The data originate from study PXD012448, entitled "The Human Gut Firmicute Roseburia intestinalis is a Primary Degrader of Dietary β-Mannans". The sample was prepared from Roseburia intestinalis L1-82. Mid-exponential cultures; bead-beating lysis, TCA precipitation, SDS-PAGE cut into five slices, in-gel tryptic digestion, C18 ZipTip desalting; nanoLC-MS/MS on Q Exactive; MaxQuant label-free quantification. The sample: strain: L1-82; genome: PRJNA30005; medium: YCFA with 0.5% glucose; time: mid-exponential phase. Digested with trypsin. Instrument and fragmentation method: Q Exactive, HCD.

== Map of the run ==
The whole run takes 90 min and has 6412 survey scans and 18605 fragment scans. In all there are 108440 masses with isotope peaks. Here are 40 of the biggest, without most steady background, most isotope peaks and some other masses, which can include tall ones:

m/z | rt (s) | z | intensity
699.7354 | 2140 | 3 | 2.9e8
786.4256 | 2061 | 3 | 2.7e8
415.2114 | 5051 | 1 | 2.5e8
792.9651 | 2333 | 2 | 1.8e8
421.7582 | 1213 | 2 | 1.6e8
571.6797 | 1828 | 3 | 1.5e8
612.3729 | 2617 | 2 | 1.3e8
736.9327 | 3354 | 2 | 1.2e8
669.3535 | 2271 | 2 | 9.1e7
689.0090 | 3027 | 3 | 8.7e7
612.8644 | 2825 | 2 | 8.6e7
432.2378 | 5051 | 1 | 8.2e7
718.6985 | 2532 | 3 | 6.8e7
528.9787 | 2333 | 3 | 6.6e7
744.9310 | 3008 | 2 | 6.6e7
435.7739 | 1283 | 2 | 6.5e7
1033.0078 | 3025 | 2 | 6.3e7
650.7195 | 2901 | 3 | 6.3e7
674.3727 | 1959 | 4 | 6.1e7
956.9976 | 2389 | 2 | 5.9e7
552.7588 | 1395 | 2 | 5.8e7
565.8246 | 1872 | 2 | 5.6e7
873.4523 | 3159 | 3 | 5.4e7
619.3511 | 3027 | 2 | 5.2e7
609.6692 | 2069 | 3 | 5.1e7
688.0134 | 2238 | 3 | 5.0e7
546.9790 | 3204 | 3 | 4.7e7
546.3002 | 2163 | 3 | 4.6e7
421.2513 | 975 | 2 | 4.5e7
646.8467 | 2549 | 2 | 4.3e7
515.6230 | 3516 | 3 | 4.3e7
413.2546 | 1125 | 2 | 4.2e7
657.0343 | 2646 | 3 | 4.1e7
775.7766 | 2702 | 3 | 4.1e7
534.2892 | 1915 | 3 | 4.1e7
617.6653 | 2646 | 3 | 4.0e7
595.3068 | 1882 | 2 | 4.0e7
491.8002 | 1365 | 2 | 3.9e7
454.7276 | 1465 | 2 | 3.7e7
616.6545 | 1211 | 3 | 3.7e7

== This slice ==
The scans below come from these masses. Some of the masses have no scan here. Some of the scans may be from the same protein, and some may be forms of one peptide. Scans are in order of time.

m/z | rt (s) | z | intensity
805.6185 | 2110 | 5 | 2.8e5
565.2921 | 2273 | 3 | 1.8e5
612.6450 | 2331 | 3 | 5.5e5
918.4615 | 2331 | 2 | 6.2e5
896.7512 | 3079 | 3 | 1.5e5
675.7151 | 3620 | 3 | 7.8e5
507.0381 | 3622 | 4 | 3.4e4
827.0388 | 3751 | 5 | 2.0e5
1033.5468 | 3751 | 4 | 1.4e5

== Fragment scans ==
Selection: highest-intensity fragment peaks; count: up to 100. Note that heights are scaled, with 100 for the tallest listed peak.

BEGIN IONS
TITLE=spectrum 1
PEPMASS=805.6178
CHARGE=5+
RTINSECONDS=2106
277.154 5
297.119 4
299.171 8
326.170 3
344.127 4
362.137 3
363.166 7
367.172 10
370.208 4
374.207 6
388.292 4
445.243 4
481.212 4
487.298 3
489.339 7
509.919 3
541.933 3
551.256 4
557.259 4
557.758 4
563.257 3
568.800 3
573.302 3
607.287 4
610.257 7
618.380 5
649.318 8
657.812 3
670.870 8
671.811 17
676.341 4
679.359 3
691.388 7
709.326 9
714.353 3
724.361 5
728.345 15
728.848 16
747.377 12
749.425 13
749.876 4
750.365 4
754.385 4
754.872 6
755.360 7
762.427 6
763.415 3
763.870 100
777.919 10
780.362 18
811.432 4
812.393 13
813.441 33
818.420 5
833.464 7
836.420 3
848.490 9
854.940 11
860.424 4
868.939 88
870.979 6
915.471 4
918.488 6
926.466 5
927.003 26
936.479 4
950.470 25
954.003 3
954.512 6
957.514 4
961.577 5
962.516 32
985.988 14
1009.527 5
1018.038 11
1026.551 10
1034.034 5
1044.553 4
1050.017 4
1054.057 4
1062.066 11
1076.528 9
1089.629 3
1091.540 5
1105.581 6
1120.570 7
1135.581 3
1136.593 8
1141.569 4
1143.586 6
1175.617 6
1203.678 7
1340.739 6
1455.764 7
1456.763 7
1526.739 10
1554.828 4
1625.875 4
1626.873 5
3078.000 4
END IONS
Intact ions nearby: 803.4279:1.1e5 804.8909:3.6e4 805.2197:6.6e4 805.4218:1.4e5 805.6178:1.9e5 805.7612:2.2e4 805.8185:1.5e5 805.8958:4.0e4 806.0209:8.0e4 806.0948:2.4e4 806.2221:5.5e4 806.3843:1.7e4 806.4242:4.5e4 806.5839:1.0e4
Best candidate: TQHNEVAPAQHELAPIYAQANIAVDHNQLVMETLKK picked at isotope +2 (confidence 99%)
Source protein: Glutamate--ammonia ligase, catalytic domain protein (glnA, C7G5D7)
Ion assignments: 277.154 = int. IY | 297.119 = b5-NH3^2+ | 299.171 = int. ANI | 344.127 = int. MET-H2O | 362.137 = int. MET | 363.166 = int. YAQ | 367.172 = b3 | 370.208 = int. ANIA | 374.207 = int. PIY | 388.292 = y3 | 445.243 = int. APIY | 481.212 = b4 | 489.339 = y4 | 541.933 = b15^3+ | 563.257 = int. PAQHE | 573.302 = int. PIYAQ | 607.287 = b11^2+ | 610.257 = b5 | 618.380 = y5 | 670.870 = y11^2+ | 671.811 = b12^2+ | 676.341 = int. PAQHEL | 709.326 = b6 | 728.345 = b13^2+ | 728.848 = b13^2+ 13C | 749.425 = y6 | 754.872 = b14-H2O^2+ | 755.360 = b14-NH3^2+ | 763.870 = b14^2+ | 777.919 = y13^2+ | 780.362 = b7 | 812.393 = b15^2+ | 813.441 = y14^2+ | 848.490 = y7 | 860.424 = b16-NH3^2+ | 868.939 = b16^2+ | 918.488 = y16-NH3^2+ | 927.003 = y16^2+ | 950.470 = b17^2+ | 954.003 = y17-NH3^2+ | 954.512 = y17-NH3^2+ 13C | 961.577 = y8 | 962.516 = y17^2+ | 985.988 = b18^2+ | 1018.038 = y18-NH3^2+ | 1026.551 = y18^2+ | 1050.017 = b19^2+ | 1062.066 = y19^2+ | 1089.629 = y9 | 1143.586 = y20^2+ | 1203.678 = y10 | 1340.739 = y11 | 1455.764 = y12 | 1456.763 = y12 13C | 1526.739 = b14 | 1554.828 = y13 | 1625.875 = y14 | 1626.873 = y14 13C

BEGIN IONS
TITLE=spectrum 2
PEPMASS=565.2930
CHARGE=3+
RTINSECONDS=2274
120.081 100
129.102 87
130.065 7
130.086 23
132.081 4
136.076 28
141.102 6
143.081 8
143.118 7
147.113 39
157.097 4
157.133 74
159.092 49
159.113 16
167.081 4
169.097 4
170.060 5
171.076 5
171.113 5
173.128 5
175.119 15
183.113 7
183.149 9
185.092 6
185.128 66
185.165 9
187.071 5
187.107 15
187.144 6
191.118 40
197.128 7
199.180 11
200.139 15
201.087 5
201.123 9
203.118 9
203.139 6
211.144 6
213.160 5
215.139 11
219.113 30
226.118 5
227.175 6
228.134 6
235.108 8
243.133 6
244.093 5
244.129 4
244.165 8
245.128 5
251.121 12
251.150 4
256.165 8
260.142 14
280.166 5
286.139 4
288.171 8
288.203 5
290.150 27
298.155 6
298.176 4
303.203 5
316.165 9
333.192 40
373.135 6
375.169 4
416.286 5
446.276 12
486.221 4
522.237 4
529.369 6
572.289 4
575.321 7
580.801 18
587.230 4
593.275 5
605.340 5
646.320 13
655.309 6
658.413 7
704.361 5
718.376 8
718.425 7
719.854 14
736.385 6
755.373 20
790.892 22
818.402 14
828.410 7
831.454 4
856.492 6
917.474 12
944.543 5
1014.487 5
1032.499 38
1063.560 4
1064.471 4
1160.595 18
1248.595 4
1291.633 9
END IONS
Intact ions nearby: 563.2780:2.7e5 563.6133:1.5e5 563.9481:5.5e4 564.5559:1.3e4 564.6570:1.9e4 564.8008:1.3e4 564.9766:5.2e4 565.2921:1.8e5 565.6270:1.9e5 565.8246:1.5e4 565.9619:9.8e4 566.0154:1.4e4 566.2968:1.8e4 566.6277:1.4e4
Best candidate: IAAFMKDVNEELWK (confidence 99%)
Source protein: Glutamate--ammonia ligase, catalytic domain protein (glnA, C7G5D7)
Ion assignments: 120.081 = imm F | 129.102 = y1-H2O | 130.086 = y1-NH3 | 143.081 = int. AA | 147.113 = y1 | 157.133 = a2 | 159.092 = imm W | 185.128 = b2 | 191.118 = int. AF-CO | 215.139 = int. EL-CO | 219.113 = int. AF | 243.133 = int. EL | 244.093 = int. NE | 244.129 = int. KD | 256.165 = b3 | 260.142 = int. MK | 290.150 = int. AAF | 316.165 = y2-NH3 | 333.192 = y2 | 373.135 = int. NEE | 375.169 = int. MKD | 446.276 = y3 | 486.221 = int. NEEL | 522.237 = int. FMKD | 572.289 = y9-NH3^2+ | 575.321 = y4 | 580.801 = y9^2+ | 646.320 = y10^2+ | 704.361 = y5 | 719.854 = y11^2+ | 755.373 = y12^2+ | 790.892 = y13^2+ | 818.402 = y6 | 917.474 = y7 | 1014.487 = y8-H2O | 1032.499 = y8 | 1160.595 = y9 | 1248.595 = b11 | 1291.633 = y10

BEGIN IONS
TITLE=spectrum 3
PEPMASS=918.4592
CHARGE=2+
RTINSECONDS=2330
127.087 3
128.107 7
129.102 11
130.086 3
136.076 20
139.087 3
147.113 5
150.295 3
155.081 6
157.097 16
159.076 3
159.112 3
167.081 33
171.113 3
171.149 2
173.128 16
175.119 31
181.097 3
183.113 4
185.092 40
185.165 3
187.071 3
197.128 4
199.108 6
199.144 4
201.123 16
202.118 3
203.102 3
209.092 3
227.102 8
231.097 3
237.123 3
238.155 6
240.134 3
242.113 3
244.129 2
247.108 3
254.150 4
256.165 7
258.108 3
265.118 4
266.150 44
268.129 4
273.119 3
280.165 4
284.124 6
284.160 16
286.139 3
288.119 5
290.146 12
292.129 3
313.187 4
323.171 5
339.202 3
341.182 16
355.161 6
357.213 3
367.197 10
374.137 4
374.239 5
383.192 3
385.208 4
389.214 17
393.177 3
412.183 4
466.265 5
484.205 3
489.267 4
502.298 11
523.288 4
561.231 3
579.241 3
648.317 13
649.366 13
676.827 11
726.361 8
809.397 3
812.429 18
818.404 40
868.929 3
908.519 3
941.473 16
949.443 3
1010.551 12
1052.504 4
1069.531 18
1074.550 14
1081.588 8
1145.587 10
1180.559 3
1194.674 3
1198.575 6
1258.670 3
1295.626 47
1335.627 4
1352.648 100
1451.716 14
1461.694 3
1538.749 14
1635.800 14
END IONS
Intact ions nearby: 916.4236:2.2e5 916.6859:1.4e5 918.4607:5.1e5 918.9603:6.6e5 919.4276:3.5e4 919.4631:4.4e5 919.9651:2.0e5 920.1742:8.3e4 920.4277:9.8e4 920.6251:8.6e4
Best candidate: VTPSVGPEQEYFIVDR (confidence 99%)
Source protein: Glutamate--ammonia ligase, catalytic domain protein (glnA, C7G5D7)
Ion assignments: 127.087 = int. GP-CO | 129.102 = int. VG-CO | 136.076 = imm Y | 155.081 = int. GP | 157.097 = int. VG | 167.081 = int. PS-H2O | 171.113 = int. TP-CO | 173.128 = a2 | 175.119 = y1 | 181.097 = int. TP-H2O | 183.113 = b2-H2O | 185.092 = int. PS | 199.108 = int. TP | 201.123 = b2 | 209.092 = int. PE-H2O | 227.102 = int. PE | 244.129 = int. SVG | 254.150 = int. VGP | 258.108 = int. EQ | 266.150 = int. PSV-H2O | 268.129 = int. TPS-H2O | 273.119 = y2-NH3 | 280.165 = b3-H2O | 284.124 = int. GPE | 284.160 = int. PSV | 286.139 = int. TPS | 290.146 = y2 | 341.182 = int. PSVG | 355.161 = int. PEQ | 357.213 = a4 | 367.197 = b4-H2O | 383.192 = int. VGPE | 385.208 = b4 | 389.214 = y3 | 412.183 = int. GPEQ | 466.265 = b5-H2O | 484.205 = int. PEQE | 502.298 = y4 | 523.288 = b6-H2O | 648.317 = y10^2+ | 649.366 = y5 | 676.827 = y11^2+ | 726.361 = y12^2+ | 809.397 = y14-H2O^2+ | 812.429 = y6 | 818.404 = y14^2+ | 868.929 = y15^2+ | 941.473 = y7 | 1052.504 = y8-NH3 | 1069.531 = y8 | 1180.559 = y9-H2O | 1198.575 = y9 | 1295.626 = y10 | 1335.627 = y11-NH3 | 1352.648 = y11 | 1451.716 = y12 | 1538.749 = y13 | 1635.800 = y14
Apparently also in the isolation window: GAYTGEIAPEM(+15.99)LVDAGVK, 2+, precursor 918.96. Ions: 147.113 = y1 | 292.129 = b3 | 374.239 = y4 | 393.177 = b4 | 489.267 = y5 | 579.241 = b6 | 1074.550 = y10 | 1145.587 = y11 | 1258.670 = y12

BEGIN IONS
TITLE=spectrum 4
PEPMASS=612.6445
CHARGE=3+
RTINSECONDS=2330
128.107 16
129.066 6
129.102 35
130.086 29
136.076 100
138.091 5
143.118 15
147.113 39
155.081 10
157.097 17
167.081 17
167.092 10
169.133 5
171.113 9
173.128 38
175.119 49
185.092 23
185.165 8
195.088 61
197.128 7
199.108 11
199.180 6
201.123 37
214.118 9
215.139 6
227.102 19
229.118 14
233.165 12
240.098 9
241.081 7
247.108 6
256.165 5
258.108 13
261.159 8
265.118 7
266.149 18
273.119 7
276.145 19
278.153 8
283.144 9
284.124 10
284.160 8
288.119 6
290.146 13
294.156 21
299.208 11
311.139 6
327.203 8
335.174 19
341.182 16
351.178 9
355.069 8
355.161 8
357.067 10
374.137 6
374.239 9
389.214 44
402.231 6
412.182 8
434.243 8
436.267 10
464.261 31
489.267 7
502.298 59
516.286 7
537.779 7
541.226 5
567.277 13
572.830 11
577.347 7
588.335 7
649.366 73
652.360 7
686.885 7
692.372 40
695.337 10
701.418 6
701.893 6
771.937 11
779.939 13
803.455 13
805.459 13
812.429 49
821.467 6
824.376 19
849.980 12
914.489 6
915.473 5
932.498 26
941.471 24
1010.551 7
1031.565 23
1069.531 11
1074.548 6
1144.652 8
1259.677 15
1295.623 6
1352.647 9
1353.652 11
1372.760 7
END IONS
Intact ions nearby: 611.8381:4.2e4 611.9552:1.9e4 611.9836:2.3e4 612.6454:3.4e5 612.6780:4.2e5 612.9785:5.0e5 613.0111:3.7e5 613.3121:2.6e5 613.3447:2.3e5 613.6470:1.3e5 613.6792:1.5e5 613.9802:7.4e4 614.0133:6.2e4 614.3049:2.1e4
The same neutral mass as scan 3, at another charge and at about the same time. The peaks in common include scan 3's y3, y4, y5, y6, y7, y8, y10 and y11.
Best candidate: VTPSVGPEQEYFIVDR (confidence 99%)
Source protein: Glutamate--ammonia ligase, catalytic domain protein (glnA, C7G5D7)
Ion assignments: 136.076 = imm Y | 173.128 = a2 | 175.119 = y1 | 201.123 = b2 | 266.149 = int. PSV-H2O | 273.119 = y2-NH3 | 284.124 = int. GPE | 284.160 = int. PSV | 290.146 = y2 | 341.182 = int. PSVG | 355.161 = int. PEQ | 389.214 = y3 | 412.182 = int. GPEQ | 502.298 = y4 | 567.277 = int. PSVGPE | 649.366 = y5 | 812.429 = y6 | 941.471 = y7 | 1069.531 = y8 | 1295.623 = y10 | 1352.647 = y11 | 1353.652 = y11 13C
Apparently also in the isolation window: HGVGIIDIVENRVVGMK, 3+, precursor 612.68. Ions: 147.113 = y1 | 195.088 = b2 | 278.153 = y2 | 294.156 = b3 | 335.174 = y3 | 351.178 = b4 | 434.243 = y4 | 464.261 = b5 | 577.347 = b6 | 692.372 = b7 | 803.455 = y7 | 805.459 = b8 | 932.498 = y8 | 1031.565 = y9 | 1144.652 = y10 | 1259.677 = y11 | 1372.760 = y12

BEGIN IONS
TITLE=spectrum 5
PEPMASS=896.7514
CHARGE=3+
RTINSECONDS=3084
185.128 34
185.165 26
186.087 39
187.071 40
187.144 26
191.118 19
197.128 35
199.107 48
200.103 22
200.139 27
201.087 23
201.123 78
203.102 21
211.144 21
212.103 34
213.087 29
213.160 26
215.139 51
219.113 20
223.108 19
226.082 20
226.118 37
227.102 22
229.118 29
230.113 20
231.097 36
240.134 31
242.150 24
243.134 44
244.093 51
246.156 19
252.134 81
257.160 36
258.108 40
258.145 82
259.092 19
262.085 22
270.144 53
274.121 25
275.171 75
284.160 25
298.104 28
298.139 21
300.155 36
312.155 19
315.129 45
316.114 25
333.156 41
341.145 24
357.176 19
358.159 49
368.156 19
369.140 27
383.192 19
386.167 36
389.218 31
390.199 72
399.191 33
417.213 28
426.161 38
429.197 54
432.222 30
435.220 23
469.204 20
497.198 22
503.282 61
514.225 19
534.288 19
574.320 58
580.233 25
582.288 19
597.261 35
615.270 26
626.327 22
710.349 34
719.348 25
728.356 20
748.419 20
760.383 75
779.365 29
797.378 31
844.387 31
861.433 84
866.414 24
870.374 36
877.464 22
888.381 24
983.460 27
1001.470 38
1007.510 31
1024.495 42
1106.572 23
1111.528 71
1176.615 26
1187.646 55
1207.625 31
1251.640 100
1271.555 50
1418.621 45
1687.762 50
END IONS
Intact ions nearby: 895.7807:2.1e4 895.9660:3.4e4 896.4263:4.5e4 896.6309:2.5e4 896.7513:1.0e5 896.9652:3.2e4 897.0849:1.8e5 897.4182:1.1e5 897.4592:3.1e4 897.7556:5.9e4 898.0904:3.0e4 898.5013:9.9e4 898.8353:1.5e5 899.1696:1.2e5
Best candidate: QDAAGATLC(+57.02)IPTAFC(+57.02)SYTGEALDQK (confidence 99%)
Source protein: Glutamate--ammonia ligase, catalytic domain protein (glnA, C7G5D7)
Ion assignments: 200.103 = int. AAG | 212.103 = int. GAT-H2O | 226.082 = b2-H2O | 230.113 = int. GAT | 244.093 = b2 | 252.134 = int. PTA-H2O | 257.160 = y2-H2O | 258.108 = int. DAA | 258.145 = y2-NH3 | 270.144 = int. PTA | 275.171 = y2 | 298.104 = b3-NH3 | 300.155 = int. ALD | 315.129 = b3 | 357.176 = int. LDQ | 368.156 = b4-H2O | 369.140 = b4-NH3 | 386.167 = b4 | 390.199 = y3 | 417.213 = int. PTAF | 426.161 = b5-NH3 | 429.197 = int. EALD | 497.198 = b6-NH3 | 503.282 = y4 | 514.225 = b6 | 574.320 = y5 | 597.261 = b7-H2O | 615.270 = b7 | 710.349 = b8-H2O | 728.356 = b8 | 760.383 = y7 | 844.387 = y15^2+ | 861.433 = y8 | 870.374 = b9-H2O | 888.381 = b9 | 983.460 = b10-H2O | 1001.470 = b10 | 1024.495 = y9 | 1111.528 = y10 | 1271.555 = y11 | 1418.621 = y12 | 1687.762 = y15

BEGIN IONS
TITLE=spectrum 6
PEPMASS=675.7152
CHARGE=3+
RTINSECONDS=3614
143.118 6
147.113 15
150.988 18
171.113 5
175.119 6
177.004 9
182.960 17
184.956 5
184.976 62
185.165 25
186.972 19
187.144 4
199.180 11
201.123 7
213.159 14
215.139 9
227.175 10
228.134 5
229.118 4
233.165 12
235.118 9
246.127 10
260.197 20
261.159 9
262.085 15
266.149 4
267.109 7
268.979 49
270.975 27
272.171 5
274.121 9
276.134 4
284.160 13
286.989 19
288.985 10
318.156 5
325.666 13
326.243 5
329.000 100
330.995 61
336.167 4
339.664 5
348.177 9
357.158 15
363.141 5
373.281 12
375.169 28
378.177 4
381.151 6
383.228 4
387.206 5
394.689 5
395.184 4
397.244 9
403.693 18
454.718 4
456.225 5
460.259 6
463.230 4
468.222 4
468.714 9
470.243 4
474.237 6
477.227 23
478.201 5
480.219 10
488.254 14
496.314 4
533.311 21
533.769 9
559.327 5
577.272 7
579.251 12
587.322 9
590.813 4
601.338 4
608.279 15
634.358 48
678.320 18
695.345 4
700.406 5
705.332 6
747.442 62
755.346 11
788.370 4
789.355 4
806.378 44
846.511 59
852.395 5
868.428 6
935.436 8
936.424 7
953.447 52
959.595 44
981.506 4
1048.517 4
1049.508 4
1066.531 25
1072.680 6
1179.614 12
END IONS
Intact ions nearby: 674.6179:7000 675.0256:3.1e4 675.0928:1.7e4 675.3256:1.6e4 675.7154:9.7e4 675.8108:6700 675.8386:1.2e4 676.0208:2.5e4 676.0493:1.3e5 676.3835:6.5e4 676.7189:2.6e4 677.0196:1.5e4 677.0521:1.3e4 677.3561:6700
Best candidate: TPHENVQFLLVLTC(+57.02)ILK (confidence 99%)
Source protein: Glutamate--ammonia ligase, catalytic domain protein (glnA, C7G5D7)
Ion assignments: 147.113 = y1 | 171.113 = a2 | 185.165 = int. LV-CO | 187.144 = y3^2+ | 199.180 = int. LL-CO | 213.159 = int. LV | 215.139 = int. LT | 227.175 = int. LL | 228.134 = int. VQ | 233.165 = int. FL-CO | 235.118 = int. PH | 246.127 = int. C(+57.02)I-CO | 260.197 = y2 | 261.159 = int. FL | 262.085 = int. TC(+57.02) | 267.109 = int. HE | 274.121 = int. C(+57.02)I | 276.134 = int. QF | 318.156 = b3-H2O | 326.243 = int. LLV | 336.167 = b3 | 339.664 = b6^2+ | 357.158 = int. LTC(+57.02)-H2O | 363.141 = int. HEN-H2O | 373.281 = y3 | 375.169 = int. LTC(+57.02) | 381.151 = int. HEN | 387.206 = int. C(+57.02)IL | 394.689 = b7-H2O^2+ | 403.693 = b7^2+ | 468.222 = b8-H2O^2+ | 468.714 = b8-NH3^2+ | 474.237 = int. VLTC(+57.02) | 477.227 = b8^2+ | 478.201 = int. PHEN | 480.219 = int. HENV | 488.254 = int. LTC(+57.02)I | 533.311 = y4 | 533.769 = b9^2+ | 577.272 = int. PHENV | 579.251 = b5 | 634.358 = y5 | 678.320 = b6 | 705.332 = int. PHENVQ | 747.442 = y6 | 788.370 = b7-H2O | 789.355 = b7-NH3 | 806.378 = b7 | 846.511 = y7 | 935.436 = b8-H2O | 936.424 = b8-NH3 | 953.447 = b8 | 959.595 = y8 | 1048.517 = b9-H2O | 1049.508 = b9-NH3 | 1066.531 = b9 | 1072.680 = y9 | 1179.614 = b10

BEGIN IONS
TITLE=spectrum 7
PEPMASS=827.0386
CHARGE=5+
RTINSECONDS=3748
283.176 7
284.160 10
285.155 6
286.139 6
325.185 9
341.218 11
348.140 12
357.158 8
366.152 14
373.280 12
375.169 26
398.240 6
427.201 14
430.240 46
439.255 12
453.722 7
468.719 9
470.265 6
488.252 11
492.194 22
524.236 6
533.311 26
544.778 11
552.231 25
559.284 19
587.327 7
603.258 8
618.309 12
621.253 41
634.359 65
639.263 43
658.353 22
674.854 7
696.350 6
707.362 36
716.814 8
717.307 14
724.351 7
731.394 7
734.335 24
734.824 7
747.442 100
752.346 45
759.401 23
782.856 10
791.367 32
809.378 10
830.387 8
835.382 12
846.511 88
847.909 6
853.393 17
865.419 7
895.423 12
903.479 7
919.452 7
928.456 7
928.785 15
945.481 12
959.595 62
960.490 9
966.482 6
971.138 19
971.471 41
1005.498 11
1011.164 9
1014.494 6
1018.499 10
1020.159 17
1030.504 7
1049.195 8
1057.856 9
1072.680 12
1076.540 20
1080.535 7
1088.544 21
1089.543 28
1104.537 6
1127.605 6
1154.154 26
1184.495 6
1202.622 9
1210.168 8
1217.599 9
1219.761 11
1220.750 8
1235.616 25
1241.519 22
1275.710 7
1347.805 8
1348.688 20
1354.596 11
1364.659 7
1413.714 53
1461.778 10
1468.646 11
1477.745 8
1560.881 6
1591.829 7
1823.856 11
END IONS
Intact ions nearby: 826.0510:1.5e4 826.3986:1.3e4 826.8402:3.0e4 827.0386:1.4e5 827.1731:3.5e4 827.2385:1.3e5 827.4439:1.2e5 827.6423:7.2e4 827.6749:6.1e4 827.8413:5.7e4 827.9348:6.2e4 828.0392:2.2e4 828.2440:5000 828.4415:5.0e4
Best candidate: HNNWSITTDDGINLLEPGKTPHENVQFLLVLTC(+57.02)ILK picked at isotope +1 (confidence 95%)
Source protein: Glutamate--ammonia ligase, catalytic domain protein (glnA, C7G5D7)
Ion assignments: 283.176 = int. PGK | 285.155 = int. GIN | 286.139 = int. DGI | 341.218 = int. INL | 348.140 = b3-H2O | 357.158 = int. LTC(+57.02)-H2O | 366.152 = b3 | 373.280 = y3 | 375.169 = int. LTC(+57.02) | 398.240 = int. GINL | 427.201 = b7^2+ | 468.719 = b8-H2O^2+ | 488.252 = int. WSIT | 524.236 = a4 | 533.311 = y4 | 552.231 = b4 | 634.359 = y5 | 639.263 = b5 | 724.351 = a6 | 734.335 = b6-H2O | 734.824 = b13^2+ | 747.442 = y6 | 752.346 = b6 | 782.856 = b14-NH3^2+ | 791.367 = b14^2+ | 835.382 = b7-H2O | 846.511 = y7 | 847.909 = b15^2+ | 853.393 = b7 | 895.423 = b24^3+ | 928.456 = b25^3+ | 928.785 = b25^3+ 13C | 959.595 = y8 | 971.138 = b26^3+ | 971.471 = b26^3+ 13C | 1020.159 = b27^3+ | 1057.856 = b28^3+ | 1072.680 = y9 | 1154.154 = y20^2+ | 1184.495 = b10 | 1241.519 = b11 | 1347.805 = y11 | 1354.596 = b12 | 1468.646 = b13 | 1823.856 = b16

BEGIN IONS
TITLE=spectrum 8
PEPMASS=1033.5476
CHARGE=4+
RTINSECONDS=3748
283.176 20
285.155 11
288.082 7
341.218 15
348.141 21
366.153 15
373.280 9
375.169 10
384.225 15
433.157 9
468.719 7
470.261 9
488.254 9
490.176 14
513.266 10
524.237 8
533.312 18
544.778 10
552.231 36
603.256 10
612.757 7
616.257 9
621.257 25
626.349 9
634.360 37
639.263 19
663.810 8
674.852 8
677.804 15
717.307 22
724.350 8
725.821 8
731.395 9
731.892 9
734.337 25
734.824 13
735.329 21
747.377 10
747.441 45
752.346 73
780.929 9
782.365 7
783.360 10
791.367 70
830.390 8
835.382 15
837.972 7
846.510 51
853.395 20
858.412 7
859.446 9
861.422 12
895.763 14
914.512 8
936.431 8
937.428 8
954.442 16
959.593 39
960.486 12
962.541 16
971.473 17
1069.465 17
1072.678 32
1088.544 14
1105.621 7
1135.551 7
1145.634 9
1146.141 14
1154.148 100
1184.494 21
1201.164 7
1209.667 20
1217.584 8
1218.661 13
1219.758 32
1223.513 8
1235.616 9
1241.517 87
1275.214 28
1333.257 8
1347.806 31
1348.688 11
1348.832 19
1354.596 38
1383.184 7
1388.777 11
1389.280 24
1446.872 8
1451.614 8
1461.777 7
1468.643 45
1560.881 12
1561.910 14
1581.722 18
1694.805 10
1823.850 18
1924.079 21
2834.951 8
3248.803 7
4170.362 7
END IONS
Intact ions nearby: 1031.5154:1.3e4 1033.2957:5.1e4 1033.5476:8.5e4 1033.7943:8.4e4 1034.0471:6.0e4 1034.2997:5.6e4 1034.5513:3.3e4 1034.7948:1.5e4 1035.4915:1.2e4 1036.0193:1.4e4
Best candidate: HNNWSITTDDGINLLEPGKTPHENVQFLLVLTC(+57.02)ILK picked at isotope +1 (confidence 99%)
Source protein: Glutamate--ammonia ligase, catalytic domain protein (glnA, C7G5D7)
Ion assignments: 283.176 = int. PGK | 285.155 = int. GIN | 288.082 = int. DDG | 341.218 = int. INL | 348.141 = b3-H2O | 366.153 = b3 | 373.280 = y3 | 375.169 = int. LTC(+57.02) | 384.225 = int. PGKT | 433.157 = int. TTDD | 468.719 = b8-H2O^2+ | 470.261 = int. NLLE | 488.254 = int. LTC(+57.02)I | 524.237 = a4 | 533.312 = y4 | 552.231 = b4 | 621.257 = b11^2+ | 634.360 = y5 | 639.263 = b5 | 677.804 = b12^2+ | 724.350 = a6 | 725.821 = b13-H2O^2+ | 734.337 = b6-H2O | 734.824 = b13^2+ | 735.329 = b13^2+ 13C | 747.441 = y6 | 752.346 = b6 | 782.365 = b14-H2O^2+ | 791.367 = b14^2+ | 835.382 = b7-H2O | 846.510 = y7 | 853.395 = b7 | 936.431 = b8-H2O | 937.428 = b8-H2O 13C | 954.442 = b8 | 959.593 = y8 | 962.541 = y16^2+ | 1069.465 = b9 | 1072.678 = y9 | 1105.621 = y19^2+ | 1145.634 = y20-NH3^2+ | 1146.141 = y20-NH3^2+ 13C | 1154.148 = y20^2+ | 1184.494 = b10 | 1209.667 = y21-H2O^2+ | 1218.661 = y21^2+ | 1219.758 = y10 | 1223.513 = b11-H2O | 1241.517 = b11 | 1275.214 = y22^2+ | 1347.806 = y11 | 1354.596 = b12 | 1388.777 = y24^2+ | 1389.280 = y24^2+ 13C | 1446.872 = y12 | 1451.614 = b13-NH3 | 1468.643 = b13 | 1581.722 = b14 | 1694.805 = b15 | 1823.850 = b16 | 1924.079 = y16

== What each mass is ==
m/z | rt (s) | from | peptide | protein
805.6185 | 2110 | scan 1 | TQHNEVAPAQHELAPIYAQANIAVDHNQLVMETLKK picked at isotope +2 | glnA
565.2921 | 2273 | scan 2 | IAAFMKDVNEELWK | glnA
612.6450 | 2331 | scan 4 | VTPSVGPEQEYFIVDR | glnA
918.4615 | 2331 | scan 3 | VTPSVGPEQEYFIVDR | glnA
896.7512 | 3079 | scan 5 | QDAAGATLC(+57.02)IPTAFC(+57.02)SYTGEALDQK | glnA
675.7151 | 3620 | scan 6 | TPHENVQFLLVLTC(+57.02)ILK | glnA
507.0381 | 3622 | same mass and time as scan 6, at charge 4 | TPHENVQFLLVLTC(+57.02)ILK | glnA
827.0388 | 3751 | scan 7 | HNNWSITTDDGINLLEPGKTPHENVQFLLVLTC(+57.02)ILK picked at isotope +1 | glnA
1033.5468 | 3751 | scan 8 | HNNWSITTDDGINLLEPGKTPHENVQFLLVLTC(+57.02)ILK picked at isotope +1 | glnA

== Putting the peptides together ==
- Scans 1, 2, 3, 4, 5, 6, 7 and 8: 6 peptides of Glutamate--ammonia ligase, catalytic domain protein (glnA, C7G5D7). These scans cover residues 143-167, 196-211, 250-263, 270-305 and 330-365 of its 706 residues.